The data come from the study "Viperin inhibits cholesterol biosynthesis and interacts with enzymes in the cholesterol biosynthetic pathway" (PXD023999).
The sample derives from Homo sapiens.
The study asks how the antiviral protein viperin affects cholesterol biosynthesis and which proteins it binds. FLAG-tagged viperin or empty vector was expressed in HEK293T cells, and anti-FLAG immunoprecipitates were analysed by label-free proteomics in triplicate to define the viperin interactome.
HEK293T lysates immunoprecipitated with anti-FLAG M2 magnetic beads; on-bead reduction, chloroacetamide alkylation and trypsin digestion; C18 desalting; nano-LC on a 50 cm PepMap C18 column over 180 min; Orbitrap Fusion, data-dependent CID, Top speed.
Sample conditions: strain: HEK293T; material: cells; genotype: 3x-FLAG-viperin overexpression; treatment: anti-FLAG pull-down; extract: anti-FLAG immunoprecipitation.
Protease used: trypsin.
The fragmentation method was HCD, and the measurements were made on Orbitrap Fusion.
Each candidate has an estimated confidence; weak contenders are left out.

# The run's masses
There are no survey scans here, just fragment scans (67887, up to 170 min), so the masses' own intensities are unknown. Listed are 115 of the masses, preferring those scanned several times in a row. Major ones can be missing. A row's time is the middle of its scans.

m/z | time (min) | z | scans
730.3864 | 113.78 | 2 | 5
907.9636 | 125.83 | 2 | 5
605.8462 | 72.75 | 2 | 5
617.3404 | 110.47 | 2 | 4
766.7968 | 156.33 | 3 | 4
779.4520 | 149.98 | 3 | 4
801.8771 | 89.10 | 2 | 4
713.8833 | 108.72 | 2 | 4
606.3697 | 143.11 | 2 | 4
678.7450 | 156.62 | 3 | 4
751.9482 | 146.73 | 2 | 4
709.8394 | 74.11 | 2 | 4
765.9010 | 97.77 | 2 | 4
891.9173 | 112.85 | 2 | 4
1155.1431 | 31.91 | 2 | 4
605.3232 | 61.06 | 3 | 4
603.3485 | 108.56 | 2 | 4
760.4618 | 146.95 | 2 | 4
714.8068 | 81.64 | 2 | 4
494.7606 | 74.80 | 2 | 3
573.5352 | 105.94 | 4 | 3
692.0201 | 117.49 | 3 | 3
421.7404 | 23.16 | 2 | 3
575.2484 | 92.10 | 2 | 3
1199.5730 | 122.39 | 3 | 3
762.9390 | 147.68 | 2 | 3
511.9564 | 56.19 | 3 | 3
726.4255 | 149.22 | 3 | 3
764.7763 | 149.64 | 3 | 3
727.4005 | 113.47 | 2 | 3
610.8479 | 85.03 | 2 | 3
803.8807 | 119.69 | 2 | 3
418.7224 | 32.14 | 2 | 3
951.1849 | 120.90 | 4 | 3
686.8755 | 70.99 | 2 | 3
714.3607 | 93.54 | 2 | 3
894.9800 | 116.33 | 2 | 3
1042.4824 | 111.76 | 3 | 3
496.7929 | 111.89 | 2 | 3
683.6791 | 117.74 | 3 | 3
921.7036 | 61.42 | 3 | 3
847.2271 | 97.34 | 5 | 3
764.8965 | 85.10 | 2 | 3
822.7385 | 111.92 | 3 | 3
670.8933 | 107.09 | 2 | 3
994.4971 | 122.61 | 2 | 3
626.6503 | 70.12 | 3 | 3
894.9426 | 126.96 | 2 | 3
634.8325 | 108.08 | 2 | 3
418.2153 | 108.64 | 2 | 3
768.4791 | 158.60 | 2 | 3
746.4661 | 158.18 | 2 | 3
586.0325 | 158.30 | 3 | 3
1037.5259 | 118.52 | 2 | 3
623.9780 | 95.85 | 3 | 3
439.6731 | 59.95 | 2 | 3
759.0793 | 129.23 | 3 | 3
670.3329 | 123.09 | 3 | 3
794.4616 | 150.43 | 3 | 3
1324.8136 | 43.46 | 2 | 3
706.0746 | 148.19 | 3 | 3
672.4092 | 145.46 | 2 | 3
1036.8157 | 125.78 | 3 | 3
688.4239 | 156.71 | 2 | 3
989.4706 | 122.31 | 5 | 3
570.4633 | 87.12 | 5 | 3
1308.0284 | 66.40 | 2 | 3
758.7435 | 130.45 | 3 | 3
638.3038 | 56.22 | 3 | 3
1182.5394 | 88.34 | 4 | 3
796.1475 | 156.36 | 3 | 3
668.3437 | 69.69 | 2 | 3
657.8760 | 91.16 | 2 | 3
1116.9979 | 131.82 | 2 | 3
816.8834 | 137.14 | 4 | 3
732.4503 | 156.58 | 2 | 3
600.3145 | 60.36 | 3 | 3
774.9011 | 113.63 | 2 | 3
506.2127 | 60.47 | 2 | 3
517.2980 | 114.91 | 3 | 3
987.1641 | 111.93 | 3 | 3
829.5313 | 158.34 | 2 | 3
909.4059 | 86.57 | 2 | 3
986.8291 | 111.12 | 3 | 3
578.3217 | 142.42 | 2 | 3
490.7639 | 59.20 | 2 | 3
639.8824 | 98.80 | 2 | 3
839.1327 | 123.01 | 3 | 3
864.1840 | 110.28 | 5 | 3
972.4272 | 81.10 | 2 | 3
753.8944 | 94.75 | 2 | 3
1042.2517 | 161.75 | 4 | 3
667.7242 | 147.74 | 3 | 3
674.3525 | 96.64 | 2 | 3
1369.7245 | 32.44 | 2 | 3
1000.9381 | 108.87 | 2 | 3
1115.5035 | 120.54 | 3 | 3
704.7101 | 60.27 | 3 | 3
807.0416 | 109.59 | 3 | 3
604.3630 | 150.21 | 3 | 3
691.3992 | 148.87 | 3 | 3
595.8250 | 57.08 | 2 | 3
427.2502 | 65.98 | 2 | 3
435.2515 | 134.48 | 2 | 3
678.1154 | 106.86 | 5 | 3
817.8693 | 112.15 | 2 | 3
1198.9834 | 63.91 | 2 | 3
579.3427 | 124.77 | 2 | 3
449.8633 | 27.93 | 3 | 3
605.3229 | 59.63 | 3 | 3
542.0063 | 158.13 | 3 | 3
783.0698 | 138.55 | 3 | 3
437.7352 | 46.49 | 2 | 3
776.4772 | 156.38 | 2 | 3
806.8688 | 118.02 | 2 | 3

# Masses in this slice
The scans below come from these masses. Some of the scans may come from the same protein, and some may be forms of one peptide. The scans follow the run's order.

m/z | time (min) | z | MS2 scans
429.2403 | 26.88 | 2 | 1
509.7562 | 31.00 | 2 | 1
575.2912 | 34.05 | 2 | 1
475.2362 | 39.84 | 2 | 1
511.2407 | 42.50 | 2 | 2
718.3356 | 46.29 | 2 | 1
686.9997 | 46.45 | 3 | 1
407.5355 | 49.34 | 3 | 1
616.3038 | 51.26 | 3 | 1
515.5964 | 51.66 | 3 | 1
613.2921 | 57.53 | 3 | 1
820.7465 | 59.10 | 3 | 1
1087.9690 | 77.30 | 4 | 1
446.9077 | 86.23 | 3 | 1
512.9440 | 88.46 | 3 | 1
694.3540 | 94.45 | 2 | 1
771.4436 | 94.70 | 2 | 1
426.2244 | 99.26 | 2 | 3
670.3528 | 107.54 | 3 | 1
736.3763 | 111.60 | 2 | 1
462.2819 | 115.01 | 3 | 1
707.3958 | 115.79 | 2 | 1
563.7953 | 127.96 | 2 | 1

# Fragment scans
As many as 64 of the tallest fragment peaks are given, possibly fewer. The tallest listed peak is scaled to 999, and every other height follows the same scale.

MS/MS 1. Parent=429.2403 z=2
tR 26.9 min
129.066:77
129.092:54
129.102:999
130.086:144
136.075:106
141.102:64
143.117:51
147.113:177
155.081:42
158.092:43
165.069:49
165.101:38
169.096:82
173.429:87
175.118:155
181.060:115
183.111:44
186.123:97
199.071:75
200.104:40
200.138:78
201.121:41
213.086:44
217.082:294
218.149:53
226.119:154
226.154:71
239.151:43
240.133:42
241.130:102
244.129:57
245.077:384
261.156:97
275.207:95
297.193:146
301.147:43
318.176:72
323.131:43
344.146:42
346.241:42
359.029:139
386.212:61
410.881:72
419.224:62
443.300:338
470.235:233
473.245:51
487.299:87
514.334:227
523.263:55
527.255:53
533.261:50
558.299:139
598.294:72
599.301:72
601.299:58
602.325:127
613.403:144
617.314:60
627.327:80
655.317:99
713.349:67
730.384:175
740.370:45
Putative peptide: DEVAPAKK
P(correct): 99%
From: ATP-citrate synthase (ACLY, P53396)
Fragment annotation:
- 129.102: y1-H2O+
- 245.077: b2+
- 443.300: y4+
- 217.082: a2+
- 514.334: y5+
- 147.113: y1+
- 297.193: internal PAK
- 130.086: y1-NH3+
- 613.403: y6+
- 275.207: y2+
- 240.133: internal APA
- 346.241: y3+
- 344.146: b3+

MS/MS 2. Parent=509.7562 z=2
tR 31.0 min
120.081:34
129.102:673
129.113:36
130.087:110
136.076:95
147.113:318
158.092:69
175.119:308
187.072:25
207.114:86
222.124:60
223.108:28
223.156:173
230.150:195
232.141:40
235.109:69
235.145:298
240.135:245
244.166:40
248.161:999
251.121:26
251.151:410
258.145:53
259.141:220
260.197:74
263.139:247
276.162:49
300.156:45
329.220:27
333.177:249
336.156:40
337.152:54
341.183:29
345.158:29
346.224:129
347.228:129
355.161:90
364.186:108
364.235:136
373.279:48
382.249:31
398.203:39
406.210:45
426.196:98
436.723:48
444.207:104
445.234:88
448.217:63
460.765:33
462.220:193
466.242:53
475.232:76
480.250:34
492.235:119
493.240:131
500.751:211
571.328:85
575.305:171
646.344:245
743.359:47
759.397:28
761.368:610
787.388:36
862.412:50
Putative peptide: EKDALEGEK
P(correct): 99%
From: Structural maintenance of chromosomes protein 4 (SMC4, Q9NTJ3)
Fragment annotation:
- 129.102: y1-H2O+
- 761.368: y7+
- 147.113: y1+
- 333.177: y3+
- 240.135: b2-H2O+
- 646.344: y6+
- 500.751: precursor-H2O++
- 230.150: a2+
- 462.220: y4+
- 575.305: y5+
- 130.087: y1-NH3+
- 444.207: b4+
- 426.196: b4-H2O+
- 355.161: b3-H2O+
- 445.234: y8++
- 258.145: b2+
- 436.723: y8-NH3++
- 743.359: b7+
- 300.156: internal DAL

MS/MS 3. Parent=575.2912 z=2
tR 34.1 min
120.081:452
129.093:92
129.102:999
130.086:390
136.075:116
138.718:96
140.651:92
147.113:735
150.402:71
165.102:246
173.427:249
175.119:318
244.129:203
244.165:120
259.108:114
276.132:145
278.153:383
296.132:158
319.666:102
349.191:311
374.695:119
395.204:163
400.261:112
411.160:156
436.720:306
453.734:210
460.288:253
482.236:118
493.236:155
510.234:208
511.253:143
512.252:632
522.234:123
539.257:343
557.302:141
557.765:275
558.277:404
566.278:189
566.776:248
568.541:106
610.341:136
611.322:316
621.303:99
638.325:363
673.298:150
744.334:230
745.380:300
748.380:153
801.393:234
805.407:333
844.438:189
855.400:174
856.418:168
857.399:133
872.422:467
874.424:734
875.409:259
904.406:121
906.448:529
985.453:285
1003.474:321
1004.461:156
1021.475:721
Putative peptide: KDTGHVYAMK
P(correct): 99%
From: Serine/threonine-protein kinase 38 (STK38, Q15208)
Fragment annotation:
- 129.102: y1-H2O+
- 147.113: y1+
- 1021.475: y9+
- 512.252: y4+
- 906.448: y8+
- 872.422: b8+
- 130.086: y1-NH3+
- 278.153: y2+
- 638.325: b6+
- 539.257: b5+
- 805.407: y7+
- 1003.474: b9+
- 611.322: y5+
- 349.191: y3+
- 436.720: b8++
- 985.453: b9-H2O+
- 566.776: precursor-NH3++
- 801.393: b7+
- 453.734: y8++
- 244.129: b2+
- 566.278: precursor-H2O++
- 855.400: b8-NH3+
- 395.204: internal TGHV
- 411.160: internal DTGH
- 1004.461: y9-NH3+
- 493.236: b9-H2O++
- 748.380: y6+
- 522.234: b5-NH3+
- 374.695: y6++
- 136.075: immonium Y
- 319.666: b6++
- 621.303: b6-NH3+

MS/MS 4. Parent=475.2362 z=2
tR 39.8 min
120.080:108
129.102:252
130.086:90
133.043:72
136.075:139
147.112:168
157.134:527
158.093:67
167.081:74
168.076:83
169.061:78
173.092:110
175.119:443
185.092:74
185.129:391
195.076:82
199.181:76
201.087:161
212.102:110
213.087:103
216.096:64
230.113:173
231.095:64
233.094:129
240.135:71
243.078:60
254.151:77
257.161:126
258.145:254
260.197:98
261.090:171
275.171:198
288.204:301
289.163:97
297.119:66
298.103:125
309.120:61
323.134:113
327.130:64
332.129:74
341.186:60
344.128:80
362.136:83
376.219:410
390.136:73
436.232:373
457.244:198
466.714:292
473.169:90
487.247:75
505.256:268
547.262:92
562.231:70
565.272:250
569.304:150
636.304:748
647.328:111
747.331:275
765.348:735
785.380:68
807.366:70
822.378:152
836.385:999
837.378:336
Putative peptide: IAEMETQK
P(correct): 99%
From: Structural maintenance of chromosomes protein 4 (SMC4, Q9NTJ3)
Fragment annotation:
- 836.385: y7+
- 636.304: y5+
- 765.348: y6+
- 157.134: a2+
- 376.219: y3+
- 185.129: b2+
- 747.331: y6-H2O+
- 505.256: y4+
- 258.145: y2-NH3+
- 129.102: y1-H2O+
- 275.171: y2+
- 230.113: internal TQ
- 261.090: internal EM
- 147.112: y1+
- 201.087: internal AE
- 233.094: internal EM-CO
- 257.161: y2-H2O+
- 173.092: internal AE-CO
- 212.102: internal TQ-H2O
- 130.086: y1-NH3+
- 362.136: internal MET
- 344.128: internal MET-H2O
- 487.247: y4-H2O+
- 332.129: internal AEM
- 390.136: internal EME
- 243.078: internal EM-H2O

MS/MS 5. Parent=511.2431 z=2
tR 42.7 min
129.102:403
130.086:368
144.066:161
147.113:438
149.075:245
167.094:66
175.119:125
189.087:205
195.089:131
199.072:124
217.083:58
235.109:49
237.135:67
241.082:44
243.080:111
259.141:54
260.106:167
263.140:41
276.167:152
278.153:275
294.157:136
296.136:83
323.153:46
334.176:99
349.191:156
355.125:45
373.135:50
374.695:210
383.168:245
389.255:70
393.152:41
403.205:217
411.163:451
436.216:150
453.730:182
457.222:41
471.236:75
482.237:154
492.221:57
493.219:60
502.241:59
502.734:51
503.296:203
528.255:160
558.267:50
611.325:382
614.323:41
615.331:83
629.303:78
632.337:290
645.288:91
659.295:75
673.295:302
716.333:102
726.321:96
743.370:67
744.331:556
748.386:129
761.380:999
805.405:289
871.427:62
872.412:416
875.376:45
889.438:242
Against scan 3, the neutral mass is about 128.10 Da lighter. The peaks in common include scan 3's y1+, y2+, y3+, y5+, y6+, y6++, y7+ and y8++. Moved by the same mass: that scan's b5+ to 411.163 (b4+ here), b7+ to 673.295 (b6+ here), b8+ to 744.331 (b7+ here), b9+ to 875.376 (b8+ here).
Putative peptide: DTGHVYAMK
P(correct): 99%
From: Serine/threonine-protein kinase 38 (STK38, Q15208)
Fragment annotation:
- 744.331: b7+
- 411.163: b4+
- 147.113: y1+
- 129.102: y1-H2O+
- 611.325: y5+
- 130.086: y1-NH3+
- 673.295: b6+
- 805.405: y7+
- 278.153: y2+
- 383.168: a4+
- 403.205: y7++
- 374.695: y6++
- 189.087: a2+
- 453.730: y8++
- 349.191: y3+
- 294.157: internal GHV
- 195.089: internal GH
- 748.386: y6+
- 199.072: b2-H2O+
- 716.333: a7+
- 334.176: internal VYA
- 726.321: b7-H2O+
- 296.136: internal TGH
- 471.236: internal HVYA
- 237.135: internal HV
- 167.094: internal GH-CO
- 502.241: precursor-H2O++
- 217.083: b2+
- 492.221: b5-H2O+
- 502.734: precursor-NH3++
- 235.109: internal YA
- 875.376: b8+
- 457.222: internal GHVY
- 393.152: b4-H2O+
- 263.140: internal VY
Probable co-eluting peptide: MQEENITR/2 at m/z 510.74, with y1+ 175.119, b2+ 260.106, y2+ 276.167, y4+ 503.296, y5+ 632.337, y6+ 761.380, y7+ 889.438

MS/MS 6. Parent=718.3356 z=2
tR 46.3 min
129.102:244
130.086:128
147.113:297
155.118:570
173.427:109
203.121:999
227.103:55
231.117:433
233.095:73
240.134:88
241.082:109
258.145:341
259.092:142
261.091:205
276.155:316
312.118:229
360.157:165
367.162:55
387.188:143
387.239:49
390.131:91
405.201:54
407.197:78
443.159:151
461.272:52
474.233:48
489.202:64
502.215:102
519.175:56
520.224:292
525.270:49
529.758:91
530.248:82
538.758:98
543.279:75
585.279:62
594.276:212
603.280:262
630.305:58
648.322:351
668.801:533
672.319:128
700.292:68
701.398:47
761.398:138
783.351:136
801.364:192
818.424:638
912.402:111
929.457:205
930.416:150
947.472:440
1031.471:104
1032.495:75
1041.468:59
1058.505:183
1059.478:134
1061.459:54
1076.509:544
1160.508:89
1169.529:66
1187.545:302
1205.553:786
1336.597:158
Putative peptide: VMEEEGLKDEEK
P(correct): 99%
From: Serine/threonine-protein kinase 38 (STK38, Q15208)
Fragment annotation:
- 203.121: a2+
- 1205.553: y10+
- 818.424: y7+
- 1076.509: y9+
- 668.801: y11++
- 947.472: y8+
- 231.117: b2+
- 648.322: y5+
- 258.145: y2-H2O+
- 276.155: y2+
- 1187.545: y10-H2O+
- 147.113: y1+
- 520.224: y4+
- 603.280: y10++
- 129.102: y1-H2O+
- 594.276: y10-H2O++
- 929.457: y8-H2O+
- 261.091: internal ME
- 1058.505: y9-H2O+
- 360.157: b3+
- 1336.597: y11+
- 387.188: y3-H2O+
- 259.092: internal EE
- 761.398: y6+
- 1059.478: y9-NH3+
- 130.086: y1-NH3+
- 241.082: internal EE-H2O
- 1031.471: b9+
- 502.215: y4-H2O+
- 538.758: y9++
- 390.131: internal MEE
- 529.758: y9-H2O++
- 1160.508: b10+
- 530.248: y9-NH3++
- 233.095: internal ME-CO
- 489.202: b4+
- 630.305: y5-H2O+
- 519.175: internal MEEE
- 405.201: y3+
- 474.233: y8++

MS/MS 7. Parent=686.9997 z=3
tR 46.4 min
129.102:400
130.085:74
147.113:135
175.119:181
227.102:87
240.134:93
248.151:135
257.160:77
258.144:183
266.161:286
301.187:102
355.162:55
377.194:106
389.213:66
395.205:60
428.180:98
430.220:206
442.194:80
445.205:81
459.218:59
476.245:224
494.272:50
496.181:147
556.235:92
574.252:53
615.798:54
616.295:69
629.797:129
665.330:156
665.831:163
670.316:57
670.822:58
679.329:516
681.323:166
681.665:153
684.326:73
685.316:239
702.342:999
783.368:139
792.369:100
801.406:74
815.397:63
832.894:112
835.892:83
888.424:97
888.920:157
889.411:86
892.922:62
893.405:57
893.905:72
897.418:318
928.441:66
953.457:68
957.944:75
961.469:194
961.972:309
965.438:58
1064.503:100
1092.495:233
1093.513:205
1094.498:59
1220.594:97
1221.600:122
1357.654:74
Putative peptide: [-17.0265]-QKMEGGIEEFKPPESNQK
P(correct): 90%
From: REST corepressor 3 (RCOR3, Q9P2K3)
Fragment annotation:
- 702.342: y6+
- 679.329: b12++
- 129.102: y1-H2O+
- 685.316: y6-NH3+
- 476.245: y4+
- 258.144: y2-NH3+
- 681.323: precursor-NH3+++
- 783.368: b14-H2O++
- 147.113: y1+
- 792.369: b14++
- 428.180: internal PESN
- 240.134: b2+
- 556.235: internal PESNQ
- 835.892: b15++
- 257.160: y2-H2O+
- 1357.654: b12+
- 130.085: y1-NH3+
- 684.326: y6-H2O+
- 389.213: y3+
- 892.922: b16++
- 459.218: y4-NH3+
- 670.822: b12-NH3++
- 670.316: b12-H2O++

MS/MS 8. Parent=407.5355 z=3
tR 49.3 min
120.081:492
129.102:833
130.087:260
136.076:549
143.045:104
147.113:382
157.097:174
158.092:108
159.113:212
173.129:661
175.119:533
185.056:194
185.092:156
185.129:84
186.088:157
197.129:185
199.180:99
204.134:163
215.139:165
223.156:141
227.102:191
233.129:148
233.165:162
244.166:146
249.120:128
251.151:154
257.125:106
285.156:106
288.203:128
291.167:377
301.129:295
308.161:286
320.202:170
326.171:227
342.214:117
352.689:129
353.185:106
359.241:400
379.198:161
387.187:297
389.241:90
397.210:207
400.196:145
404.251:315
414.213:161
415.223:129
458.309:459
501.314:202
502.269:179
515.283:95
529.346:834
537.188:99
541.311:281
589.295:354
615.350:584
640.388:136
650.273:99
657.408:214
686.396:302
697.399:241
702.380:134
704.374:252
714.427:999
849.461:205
Putative peptide: DNTSVYHISGK
P(correct): 99%
From: Structural maintenance of chromosomes protein 4 (SMC4, Q9NTJ3)
Fragment annotation:
- 129.102: y1-H2O+
- 136.076: immonium Y
- 147.113: y1+
- 291.167: y3+
- 404.251: y4+
- 541.311: y5+
- 130.087: y1-NH3+
- 704.374: y6+
- 204.134: y2+
- 352.689: y6++

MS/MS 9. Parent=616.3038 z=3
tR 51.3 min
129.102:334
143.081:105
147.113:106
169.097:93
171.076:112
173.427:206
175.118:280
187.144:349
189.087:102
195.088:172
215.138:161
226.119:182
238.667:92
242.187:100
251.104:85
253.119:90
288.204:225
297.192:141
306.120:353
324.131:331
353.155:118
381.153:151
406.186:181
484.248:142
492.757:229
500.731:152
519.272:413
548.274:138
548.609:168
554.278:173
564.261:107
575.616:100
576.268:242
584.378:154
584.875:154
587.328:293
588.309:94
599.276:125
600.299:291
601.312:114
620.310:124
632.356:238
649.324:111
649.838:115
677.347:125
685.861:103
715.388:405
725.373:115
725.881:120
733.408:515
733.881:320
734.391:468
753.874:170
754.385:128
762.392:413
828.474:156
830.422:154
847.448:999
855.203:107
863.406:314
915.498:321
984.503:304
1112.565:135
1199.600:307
Putative peptide: ADHGPAVSGAHNTIIC[+57.0215]AR
P(correct): 99%
From: ATP-citrate synthase (ACLY, P53396)
Fragment annotation:
- 847.448: y7+
- 733.408: y6+
- 762.392: y15++
- 519.272: y4+
- 715.388: y6-H2O+
- 306.120: b3-H2O+
- 187.144: internal TI-CO
- 324.131: b3+
- 733.881: y14++
- 863.406: b10+
- 1199.600: y11+
- 984.503: y8+
- 600.299: y11++
- 175.118: y1+
- 632.356: y5+
- 492.757: y8++
- 226.119: internal GPA
- 406.186: y3+
- 195.088: y3-NH3++
- 753.874: y15-NH3++
- 215.138: internal TI
- 830.422: y7-NH3+
- 500.731: b11++
- 381.153: b4+
- 484.248: y8-NH3++
- 548.274: y10-NH3++
- 1112.565: y10+
- 599.276: b13-H2O++
- 725.881: y14-NH3++ 13C
- 353.155: a4+
- 725.373: y14-NH3++
- 649.838: y12++
- 169.097: internal PA

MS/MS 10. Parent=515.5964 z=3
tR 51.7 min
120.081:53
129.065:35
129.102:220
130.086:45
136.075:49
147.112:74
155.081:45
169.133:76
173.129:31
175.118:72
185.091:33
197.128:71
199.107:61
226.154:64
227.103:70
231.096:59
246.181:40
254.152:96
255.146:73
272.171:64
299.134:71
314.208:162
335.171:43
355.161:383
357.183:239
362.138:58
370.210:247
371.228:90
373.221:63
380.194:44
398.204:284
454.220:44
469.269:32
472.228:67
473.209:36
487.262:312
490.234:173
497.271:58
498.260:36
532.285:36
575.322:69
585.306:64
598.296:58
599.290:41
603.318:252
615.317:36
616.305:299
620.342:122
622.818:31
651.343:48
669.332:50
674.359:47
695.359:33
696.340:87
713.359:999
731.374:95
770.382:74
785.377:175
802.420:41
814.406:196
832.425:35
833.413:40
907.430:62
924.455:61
Putative peptide: KMTEIQTPENTPR
P(correct): 99%
From: Structural maintenance of chromosomes protein 4 (SMC4, Q9NTJ3)
Fragment annotation:
- 713.359: y6+
- 487.262: y4+
- 616.305: y5+
- 603.318: b5+
- 357.183: y6++
- 814.406: y7+
- 490.234: b4+
- 731.374: b6+
- 255.146: y2-NH3+
- 175.118: y1+
- 227.103: internal PE
- 575.322: a5+
- 472.228: b4-H2O+
- 272.171: y2+
- 585.306: b5-H2O+
- 373.221: y3+
- 199.107: internal TP
- 924.455: y8-H2O+
- 231.096: internal TE
- 362.138: internal MTE
- 598.296: y5-H2O+
- 473.209: b4-NH3+
- 832.425: b7+

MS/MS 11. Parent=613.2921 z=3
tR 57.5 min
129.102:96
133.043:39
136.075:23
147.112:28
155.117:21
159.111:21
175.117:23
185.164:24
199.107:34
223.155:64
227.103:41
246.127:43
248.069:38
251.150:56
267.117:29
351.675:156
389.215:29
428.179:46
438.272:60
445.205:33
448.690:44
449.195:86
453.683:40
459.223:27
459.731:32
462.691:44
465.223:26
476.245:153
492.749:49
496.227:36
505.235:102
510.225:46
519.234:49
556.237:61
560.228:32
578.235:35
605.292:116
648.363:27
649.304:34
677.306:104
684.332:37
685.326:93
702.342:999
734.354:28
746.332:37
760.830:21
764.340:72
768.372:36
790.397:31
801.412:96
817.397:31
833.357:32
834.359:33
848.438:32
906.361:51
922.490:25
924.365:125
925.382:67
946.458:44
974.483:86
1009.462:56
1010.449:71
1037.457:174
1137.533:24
Putative peptide: M[+15.9949]EGGIEEFKPPESNQK selected as M+2
P(correct): 55%
Competing matches: M[+15.9949]EGGIEEKFPPESNQK selected as M+2 - 10%
The order of two neighbouring residues is in doubt.
From: REST corepressor 3 (RCOR3, Q9P2K3), if the peptide is right
Fragment annotation, assuming the first:
- 702.342: y6+
- 1037.457: b9+
- 351.675: y6++
- 476.245: y4+
- 605.292: y5+
- 129.102: y1-H2O+
- 556.237: internal PESNQ
- 1009.462: a9+
- 519.234: b9++
- 510.225: b9-H2O++
- 428.179: internal PESN
- 227.103: internal PE
- 684.332: y6-H2O+
- 199.107: internal PE-CO
- 389.215: y3+
- 147.112: y1+
- 459.223: y4-NH3+

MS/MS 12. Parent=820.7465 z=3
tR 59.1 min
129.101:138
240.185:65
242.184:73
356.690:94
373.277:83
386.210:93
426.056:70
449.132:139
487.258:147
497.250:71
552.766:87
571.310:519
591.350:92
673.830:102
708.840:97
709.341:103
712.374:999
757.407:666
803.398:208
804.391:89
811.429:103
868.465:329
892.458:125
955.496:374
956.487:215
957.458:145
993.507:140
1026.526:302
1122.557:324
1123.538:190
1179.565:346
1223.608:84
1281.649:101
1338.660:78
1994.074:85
Putative peptide: RPAPAQEAATEGPSAASGVPQTGPGR
P(correct): 90%
From: Melanoma-associated antigen D4 (MAGED4, Q96JG8)
Fragment annotation:
- 712.374: y7+
- 955.496: y10+
- 1179.565: b12+
- 868.465: y9+
- 1122.557: b11+
- 1026.526: y11+
- 803.398: b8-H2O+
- 487.258: y5+
- 993.507: b10+
- 892.458: b9+
- 709.341: b15-NH3++
- 811.429: y8+
- 673.830: b14-NH3++
- 1281.649: y14+
- 708.840: b15-H2O++
- 356.690: y7++
- 386.210: y4+
- 804.391: b8-NH3+
- 552.766: b11-H2O++
- 1338.660: y15+
- 497.250: b10++

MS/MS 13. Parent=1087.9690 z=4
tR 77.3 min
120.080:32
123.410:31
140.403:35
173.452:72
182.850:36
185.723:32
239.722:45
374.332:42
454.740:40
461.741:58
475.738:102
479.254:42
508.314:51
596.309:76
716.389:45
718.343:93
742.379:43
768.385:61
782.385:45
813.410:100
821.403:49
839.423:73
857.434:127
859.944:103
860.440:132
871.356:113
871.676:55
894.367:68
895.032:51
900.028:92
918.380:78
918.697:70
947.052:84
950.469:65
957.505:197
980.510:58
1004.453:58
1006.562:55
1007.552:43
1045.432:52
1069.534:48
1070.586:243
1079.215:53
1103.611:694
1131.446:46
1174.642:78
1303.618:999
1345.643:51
Putative peptide: LLRDDEAHLQEDQGEEECFHDCSASFEEEPGADKVENK
P(correct): 90%
From: Tetratricopeptide repeat protein 1 (TTC1, Q99614)
Fragment annotation:
- 1303.618: b11-NH3+
- 957.505: y9+
- 860.440: y8+
- 475.738: b8++
- 813.410: b7+
- 718.343: b12++
- 596.309: b10++
- 950.469: b8+
- 1004.453: b17++
- 871.676: b22+++
- 1045.432: b27+++
- 1069.534: y10-NH3+
- 1131.446: b29+++
- 782.385: b13++
- 742.379: b6+
- 479.254: y9++
- 120.080: immonium F

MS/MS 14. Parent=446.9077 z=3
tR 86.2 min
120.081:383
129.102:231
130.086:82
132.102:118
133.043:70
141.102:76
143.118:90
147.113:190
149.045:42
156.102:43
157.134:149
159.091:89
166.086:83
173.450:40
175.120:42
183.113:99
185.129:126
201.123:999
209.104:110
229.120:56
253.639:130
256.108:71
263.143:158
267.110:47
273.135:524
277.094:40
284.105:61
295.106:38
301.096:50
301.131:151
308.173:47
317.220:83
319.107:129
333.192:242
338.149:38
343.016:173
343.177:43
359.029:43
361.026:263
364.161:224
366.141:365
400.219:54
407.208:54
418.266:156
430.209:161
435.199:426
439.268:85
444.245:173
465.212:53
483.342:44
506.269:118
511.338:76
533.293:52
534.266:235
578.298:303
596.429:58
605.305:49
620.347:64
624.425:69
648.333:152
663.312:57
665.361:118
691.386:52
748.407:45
Putative peptide: KLSDFGLC[+57.0215]TGLK
P(correct): 99%
From: Serine/threonine-protein kinase 38 (STK38, Q15208) (or a close relative)
Fragment annotation:
- 201.123: y4-NH3++
- 120.081: immonium F
- 578.298: y5+
- 129.102: y1-H2O+
- 147.113: y1+
- 444.245: b4+
- 418.266: y4+
- 648.333: b6+
- 319.107: internal C[+57.0215]TG
- 317.220: y3+
- 130.086: y1-NH3+
- 133.043: immonium C(cam)
- 691.386: y6+
- 301.096: internal C[+57.0215]TG-H2O
- 748.407: y7+

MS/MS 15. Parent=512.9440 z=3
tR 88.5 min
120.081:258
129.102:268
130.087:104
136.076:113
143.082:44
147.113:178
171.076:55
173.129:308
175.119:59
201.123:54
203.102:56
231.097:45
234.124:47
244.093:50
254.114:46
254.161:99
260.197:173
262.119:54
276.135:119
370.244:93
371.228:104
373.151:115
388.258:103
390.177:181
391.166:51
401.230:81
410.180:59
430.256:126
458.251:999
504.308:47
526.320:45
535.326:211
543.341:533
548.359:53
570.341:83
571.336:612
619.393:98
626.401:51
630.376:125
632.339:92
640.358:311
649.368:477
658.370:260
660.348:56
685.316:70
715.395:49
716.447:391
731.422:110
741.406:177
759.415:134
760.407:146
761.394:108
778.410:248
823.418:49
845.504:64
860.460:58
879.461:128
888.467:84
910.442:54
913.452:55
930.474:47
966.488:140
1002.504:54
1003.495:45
Putative peptide: RPFGLSTENFQIK
P(correct): 99%
From: Tetratricopeptide repeat protein 1 (TTC1, Q99614)
Fragment annotation:
- 458.251: b4+
- 571.336: b5+
- 543.341: a5+
- 649.368: y5+
- 640.358: b6-H2O+
- 173.129: internal LS-CO
- 129.102: y1-H2O+
- 658.370: b6+
- 120.081: immonium F
- 778.410: y6+
- 535.326: y4+
- 390.177: internal NFQ
- 147.113: y1+
- 741.406: b7-H2O+
- 260.197: y2+
- 760.407: y6-H2O+
- 966.488: y8+
- 759.415: b7+
- 879.461: y7+
- 430.256: a4+
- 630.376: a6+
- 276.135: internal FQ
- 731.422: a7+
- 371.228: y3-NH3+
- 130.087: y1-NH3+
- 388.258: y3+
- 254.161: b2+
- 370.244: y3-H2O+
- 632.339: y5-NH3+
- 888.467: b8+
- 401.230: b3+
- 860.460: a8+
- 203.102: internal TE-CO
- 262.119: internal NF
- 1002.504: b9+
- 201.123: internal LS
- 244.093: internal EN
- 234.124: internal NF-CO
- 231.097: internal TE

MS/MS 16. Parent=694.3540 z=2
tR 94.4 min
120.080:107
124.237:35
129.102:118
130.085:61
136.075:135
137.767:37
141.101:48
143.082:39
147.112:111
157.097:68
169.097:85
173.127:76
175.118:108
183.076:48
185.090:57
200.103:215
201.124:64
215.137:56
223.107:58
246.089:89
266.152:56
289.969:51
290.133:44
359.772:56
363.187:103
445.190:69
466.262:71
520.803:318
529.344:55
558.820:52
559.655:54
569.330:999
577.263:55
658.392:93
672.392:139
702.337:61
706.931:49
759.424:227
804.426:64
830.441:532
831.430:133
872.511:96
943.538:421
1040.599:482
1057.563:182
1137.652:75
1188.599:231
Putative peptide: AQMNIGDEALIGR
P(correct): 99%
From: Melanoma-associated antigen D4 (MAGED4, Q96JG8)
Fragment annotation:
- 830.441: y8+
- 943.538: y9+
- 1188.599: y11+
- 200.103: b2+
- 1057.563: y10+
- 175.118: y1+
- 658.392: y6+
- 445.190: b4+
- 529.344: y5+
- 183.076: b2-NH3+
Probable co-eluting peptide: YSPPAISPLVSEK/2 at m/z 694.38, with y1+ 147.112, y3+ 363.187, y6+ 672.392, y7+ 759.424, y8+ 872.511, y10+ 1040.599, y11+ 1137.652

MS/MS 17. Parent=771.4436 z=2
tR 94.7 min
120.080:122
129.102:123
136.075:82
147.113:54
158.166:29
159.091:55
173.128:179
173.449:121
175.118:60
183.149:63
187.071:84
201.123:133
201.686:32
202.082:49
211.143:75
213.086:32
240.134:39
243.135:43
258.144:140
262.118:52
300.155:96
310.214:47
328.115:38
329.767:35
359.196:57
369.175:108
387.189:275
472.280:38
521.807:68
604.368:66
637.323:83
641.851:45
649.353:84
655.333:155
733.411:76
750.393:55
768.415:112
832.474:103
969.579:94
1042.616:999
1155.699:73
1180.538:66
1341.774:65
Putative peptide: SLGEIPIVESEIKK
P(correct): 99%
From: Coatomer subunit beta (COPB1, P53618)
Fragment annotation:
- 1042.616: y9+
- 387.189: b4+
- 173.128: a2+
- 655.333: internal PIVESE
- 258.144: b3+
- 201.123: b2+
- 129.102: y1-H2O+
- 369.175: b4-H2O+
- 832.474: y7+
- 300.155: internal LGE
- 187.071: internal GE
- 733.411: y6+
- 211.143: internal IP
- 1155.699: y10+
- 521.807: y9++
- 604.368: y5+
- 1341.774: y12+
- 183.149: internal IP-CO
- 147.113: y1+
- 310.214: internal PIV
- 243.135: internal EI
- 240.134: b3-H2O+

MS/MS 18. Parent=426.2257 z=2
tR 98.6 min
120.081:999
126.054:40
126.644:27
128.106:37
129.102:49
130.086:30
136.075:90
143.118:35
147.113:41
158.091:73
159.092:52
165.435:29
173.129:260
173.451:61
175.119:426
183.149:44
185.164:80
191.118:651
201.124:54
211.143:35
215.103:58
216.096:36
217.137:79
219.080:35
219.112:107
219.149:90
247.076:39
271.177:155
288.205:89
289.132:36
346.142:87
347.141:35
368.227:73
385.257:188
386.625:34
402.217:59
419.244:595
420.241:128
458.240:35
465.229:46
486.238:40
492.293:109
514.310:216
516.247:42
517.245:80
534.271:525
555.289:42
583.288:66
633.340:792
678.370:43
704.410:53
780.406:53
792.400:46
Putative peptide: AFVDMLR
P(correct): 99%
From: ATP-citrate synthase (ACLY, P53396)
Fragment annotation:
- 120.081: immonium F
- 633.340: y5+
- 191.118: a2+
- 419.244: y3+
- 534.271: y4+
- 175.119: y1+
- 271.177: y2-NH3+
- 219.112: b2+
- 288.205: y2+
- 346.142: internal VDM
- 517.245: y4-NH3+
- 158.091: y1-NH3+
- 402.217: y3-NH3+
- 215.103: internal VD
- 780.406: y6+
- 247.076: internal DM
- 219.080: internal DM-CO

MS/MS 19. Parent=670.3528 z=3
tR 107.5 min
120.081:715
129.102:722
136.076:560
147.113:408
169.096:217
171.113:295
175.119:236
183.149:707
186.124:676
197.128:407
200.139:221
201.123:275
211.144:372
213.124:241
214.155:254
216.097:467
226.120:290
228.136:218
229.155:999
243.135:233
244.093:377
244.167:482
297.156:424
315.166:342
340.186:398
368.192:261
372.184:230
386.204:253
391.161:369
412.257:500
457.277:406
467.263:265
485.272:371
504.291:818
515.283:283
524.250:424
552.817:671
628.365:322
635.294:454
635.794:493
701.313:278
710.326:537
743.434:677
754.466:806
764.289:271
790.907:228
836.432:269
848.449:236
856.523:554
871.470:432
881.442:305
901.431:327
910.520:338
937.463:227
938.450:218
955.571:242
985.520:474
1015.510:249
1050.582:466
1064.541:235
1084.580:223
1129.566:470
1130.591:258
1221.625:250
Putative peptide: unassigned
Some peaks fit a peptide that may have been co-isolated: LGGSAVISLEGKPL/2 at m/z 670.89, with b2+ 171.113, b3+ 228.136, y2+ 229.155, b4+ 315.166, b5+ 386.204, b6+ 485.272, y7+ 743.434

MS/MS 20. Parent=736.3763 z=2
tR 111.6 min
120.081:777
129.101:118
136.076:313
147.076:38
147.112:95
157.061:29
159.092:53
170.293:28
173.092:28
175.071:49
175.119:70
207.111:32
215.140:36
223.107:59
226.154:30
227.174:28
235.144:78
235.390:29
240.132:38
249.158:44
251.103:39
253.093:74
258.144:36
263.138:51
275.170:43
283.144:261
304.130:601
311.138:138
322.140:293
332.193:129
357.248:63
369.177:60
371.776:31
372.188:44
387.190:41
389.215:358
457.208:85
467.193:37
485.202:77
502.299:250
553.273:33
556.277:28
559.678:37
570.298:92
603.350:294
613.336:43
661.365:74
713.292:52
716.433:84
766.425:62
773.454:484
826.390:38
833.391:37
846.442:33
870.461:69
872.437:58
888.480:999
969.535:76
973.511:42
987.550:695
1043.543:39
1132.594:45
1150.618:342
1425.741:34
Putative peptide: no peptide assigned

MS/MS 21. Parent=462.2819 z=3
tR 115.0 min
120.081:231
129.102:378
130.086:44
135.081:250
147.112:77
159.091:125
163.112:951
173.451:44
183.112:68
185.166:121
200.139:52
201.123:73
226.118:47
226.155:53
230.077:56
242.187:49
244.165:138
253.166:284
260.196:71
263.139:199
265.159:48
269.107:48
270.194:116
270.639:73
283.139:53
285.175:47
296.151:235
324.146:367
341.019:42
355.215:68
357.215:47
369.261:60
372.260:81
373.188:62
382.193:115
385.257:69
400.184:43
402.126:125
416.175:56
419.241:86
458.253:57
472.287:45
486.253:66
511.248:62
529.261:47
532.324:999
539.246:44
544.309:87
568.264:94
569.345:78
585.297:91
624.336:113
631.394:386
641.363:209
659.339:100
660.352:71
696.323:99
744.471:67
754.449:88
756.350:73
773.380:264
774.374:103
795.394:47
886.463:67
Putative peptide: LKDLGNLVLRPF
P(correct): 99%
From: Tetratricopeptide repeat protein 1 (TTC1, Q99614)
Fragment annotation:
- 532.324: y4+
- 631.394: y5+
- 120.081: immonium F
- 641.363: b6+
- 263.139: y2+
- 624.336: b6-NH3+
- 754.449: b7+
- 419.241: y3+
- 744.471: y6+
- 369.261: internal VLR
- 242.187: b2+
- 357.215: b3+
- 400.184: internal DLGN

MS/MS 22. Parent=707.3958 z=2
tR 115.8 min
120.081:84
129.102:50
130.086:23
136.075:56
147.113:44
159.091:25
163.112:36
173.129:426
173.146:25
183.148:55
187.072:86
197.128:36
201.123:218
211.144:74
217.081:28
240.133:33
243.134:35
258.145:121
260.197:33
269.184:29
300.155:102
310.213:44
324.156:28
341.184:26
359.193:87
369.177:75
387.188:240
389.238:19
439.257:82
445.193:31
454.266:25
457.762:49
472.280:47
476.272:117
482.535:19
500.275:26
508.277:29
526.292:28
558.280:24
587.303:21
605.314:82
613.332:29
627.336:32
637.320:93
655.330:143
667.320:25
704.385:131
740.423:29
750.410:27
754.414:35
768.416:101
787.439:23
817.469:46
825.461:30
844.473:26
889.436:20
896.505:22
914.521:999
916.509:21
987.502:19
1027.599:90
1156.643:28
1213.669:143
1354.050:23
Relative to scan 17, the neutral mass is about 128.10 Da lighter. Recurring here: scan 17's b2+, b3+, b4+ and y1+. Shifted by that mass, divided by the ion's charge: scan 17's y5+ to 476.272 (y4+ here), y6+ to 605.314 (y5+ here), y7+ to 704.385 (y6+ here), y9+ to 914.521 (y8+ here), y9++ to 457.762 (y8++ here).
Putative peptide: SLGEIPIVESEIK
P(correct): 99%
From: Coatomer subunit beta (COPB1, P53618)
Fragment annotation:
- 914.521: y8+
- 173.129: a2+
- 387.188: b4+
- 201.123: b2+
- 655.330: internal PIVESE
- 1213.669: y11+
- 704.385: y6+
- 258.145: b3+
- 476.272: y4+
- 300.155: internal LGE
- 1027.599: y9+
- 359.193: a4+
- 187.072: internal GE
- 439.257: internal PIVE
- 605.314: y5+
- 369.177: b4-H2O+
- 211.144: internal IP
- 183.148: internal IP-CO
- 129.102: y1-H2O+
- 457.762: y8++
- 472.280: a5+
- 817.469: y7+
- 147.113: y1+
- 310.213: internal PIV
- 243.134: internal EI
- 260.197: y2+
- 240.133: b3-H2O+
- 445.193: internal VESE
- 217.081: internal ES
- 526.292: internal PIVES
- 1156.643: y10+
- 500.275: b5+
- 130.086: y1-NH3+
- 896.505: y8-H2O+
- 587.303: y5-H2O+
- 389.238: y3+

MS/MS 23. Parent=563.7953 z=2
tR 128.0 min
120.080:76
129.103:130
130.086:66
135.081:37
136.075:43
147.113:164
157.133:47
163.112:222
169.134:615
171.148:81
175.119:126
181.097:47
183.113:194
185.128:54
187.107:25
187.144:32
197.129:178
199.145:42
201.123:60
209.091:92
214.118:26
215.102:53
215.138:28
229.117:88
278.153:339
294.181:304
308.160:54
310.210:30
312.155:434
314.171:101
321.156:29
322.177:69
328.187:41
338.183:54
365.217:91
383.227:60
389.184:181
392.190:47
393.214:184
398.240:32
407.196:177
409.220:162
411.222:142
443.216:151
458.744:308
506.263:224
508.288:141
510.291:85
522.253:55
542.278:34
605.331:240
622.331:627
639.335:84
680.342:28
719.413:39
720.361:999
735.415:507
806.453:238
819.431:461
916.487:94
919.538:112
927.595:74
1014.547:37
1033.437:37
Putative peptide: [-17.0265]-QVPVDVVEMK
P(correct): 99%
From: Eukaryotic translation initiation factor 3 subunit B (EIF3B, P55884)
Fragment annotation:
- 720.361: y6+
- 819.431: y7+
- 312.155: internal PVD
- 278.153: y2+
- 458.744: y8++
- 605.331: y5+
- 506.263: y4+
- 183.113: a2+
- 389.184: y3-H2O+
- 407.196: y3+
- 147.113: y1+
- 443.216: internal DVVE
- 411.222: internal VPVD
- 129.103: y1-H2O+
- 314.171: internal VDV
- 916.487: y8+
- 510.291: internal PVDVV
- 639.335: internal PVDVVE
- 130.086: y1-NH3+
- 522.253: b5+
- 308.160: b3+
- 328.187: internal VVE

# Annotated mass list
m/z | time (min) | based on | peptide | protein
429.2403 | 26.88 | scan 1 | DEVAPAKK | ACLY
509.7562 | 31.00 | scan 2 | EKDALEGEK | SMC4
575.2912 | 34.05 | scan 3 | KDTGHVYAMK | STK38
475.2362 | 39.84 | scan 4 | IAEMETQK | SMC4
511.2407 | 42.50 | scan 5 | DTGHVYAMK | STK38
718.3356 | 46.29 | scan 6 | VMEEEGLKDEEK | STK38
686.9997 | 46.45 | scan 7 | [-17.0265]-QKMEGGIEEFKPPESNQK | RCOR3
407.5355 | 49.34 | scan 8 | DNTSVYHISGK | SMC4
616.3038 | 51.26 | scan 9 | ADHGPAVSGAHNTIIC[+57.0215]AR | ACLY
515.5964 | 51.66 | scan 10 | KMTEIQTPENTPR | SMC4
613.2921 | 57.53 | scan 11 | M[+15.9949]EGGIEEFKPPESNQK selected as M+2 (uncertain) | RCOR3, if the peptide is right
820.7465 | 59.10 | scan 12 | RPAPAQEAATEGPSAASGVPQTGPGR | MAGED4
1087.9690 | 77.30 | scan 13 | LLRDDEAHLQEDQGEEECFHDCSASFEEEPGADKVENK | TTC1
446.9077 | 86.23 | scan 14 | KLSDFGLC[+57.0215]TGLK | STK38 (or a close relative)
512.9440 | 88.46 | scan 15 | RPFGLSTENFQIK | TTC1
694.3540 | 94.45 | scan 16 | AQMNIGDEALIGR | MAGED4
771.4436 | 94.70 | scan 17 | SLGEIPIVESEIKK | COPB1
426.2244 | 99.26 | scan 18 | AFVDMLR | ACLY
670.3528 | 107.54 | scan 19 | unknown | -
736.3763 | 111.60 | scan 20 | unknown | -
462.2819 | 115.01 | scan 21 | LKDLGNLVLRPF | TTC1
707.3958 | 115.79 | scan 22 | SLGEIPIVESEIK | COPB1
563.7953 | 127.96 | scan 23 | [-17.0265]-QVPVDVVEMK | EIF3B

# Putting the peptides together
- Scans 1, 9 and 18: 3 peptides of ATP-citrate synthase (ACLY, P53396). These scans cover residues 462-469, 898-915 and 1032-1038 of its 1101 residues.
- Scans 2, 4, 8 and 10: 4 peptides of Structural maintenance of chromosomes protein 4 (SMC4, Q9NTJ3). These scans cover residues 192-202, 294-302, 334-341 and 680-692 of its 1288 residues.
- Scans 3, 5, 6 and 14: 4 peptides of Serine/threonine-protein kinase 38 (STK38, Q15208). These scans cover residues 51-62, 109-118 and 227-238 of its 465 residues. 1 of the peptides could also come from a close relative.
- Scans 12 and 16: 2 peptides of Melanoma-associated antigen D4 (MAGED4, Q96JG8). These scans cover residues 254-279 and 634-646 of its 741 residues.
- Scans 13, 15 and 21: 3 peptides of Tetratricopeptide repeat protein 1 (TTC1, Q99614). These scans cover residues 45-82 and 251-272 of its 292 residues.
- Scans 17 and 22: 2 peptides of Coatomer subunit beta (COPB1, P53618). These scans cover residues 482-495 of its 953 residues.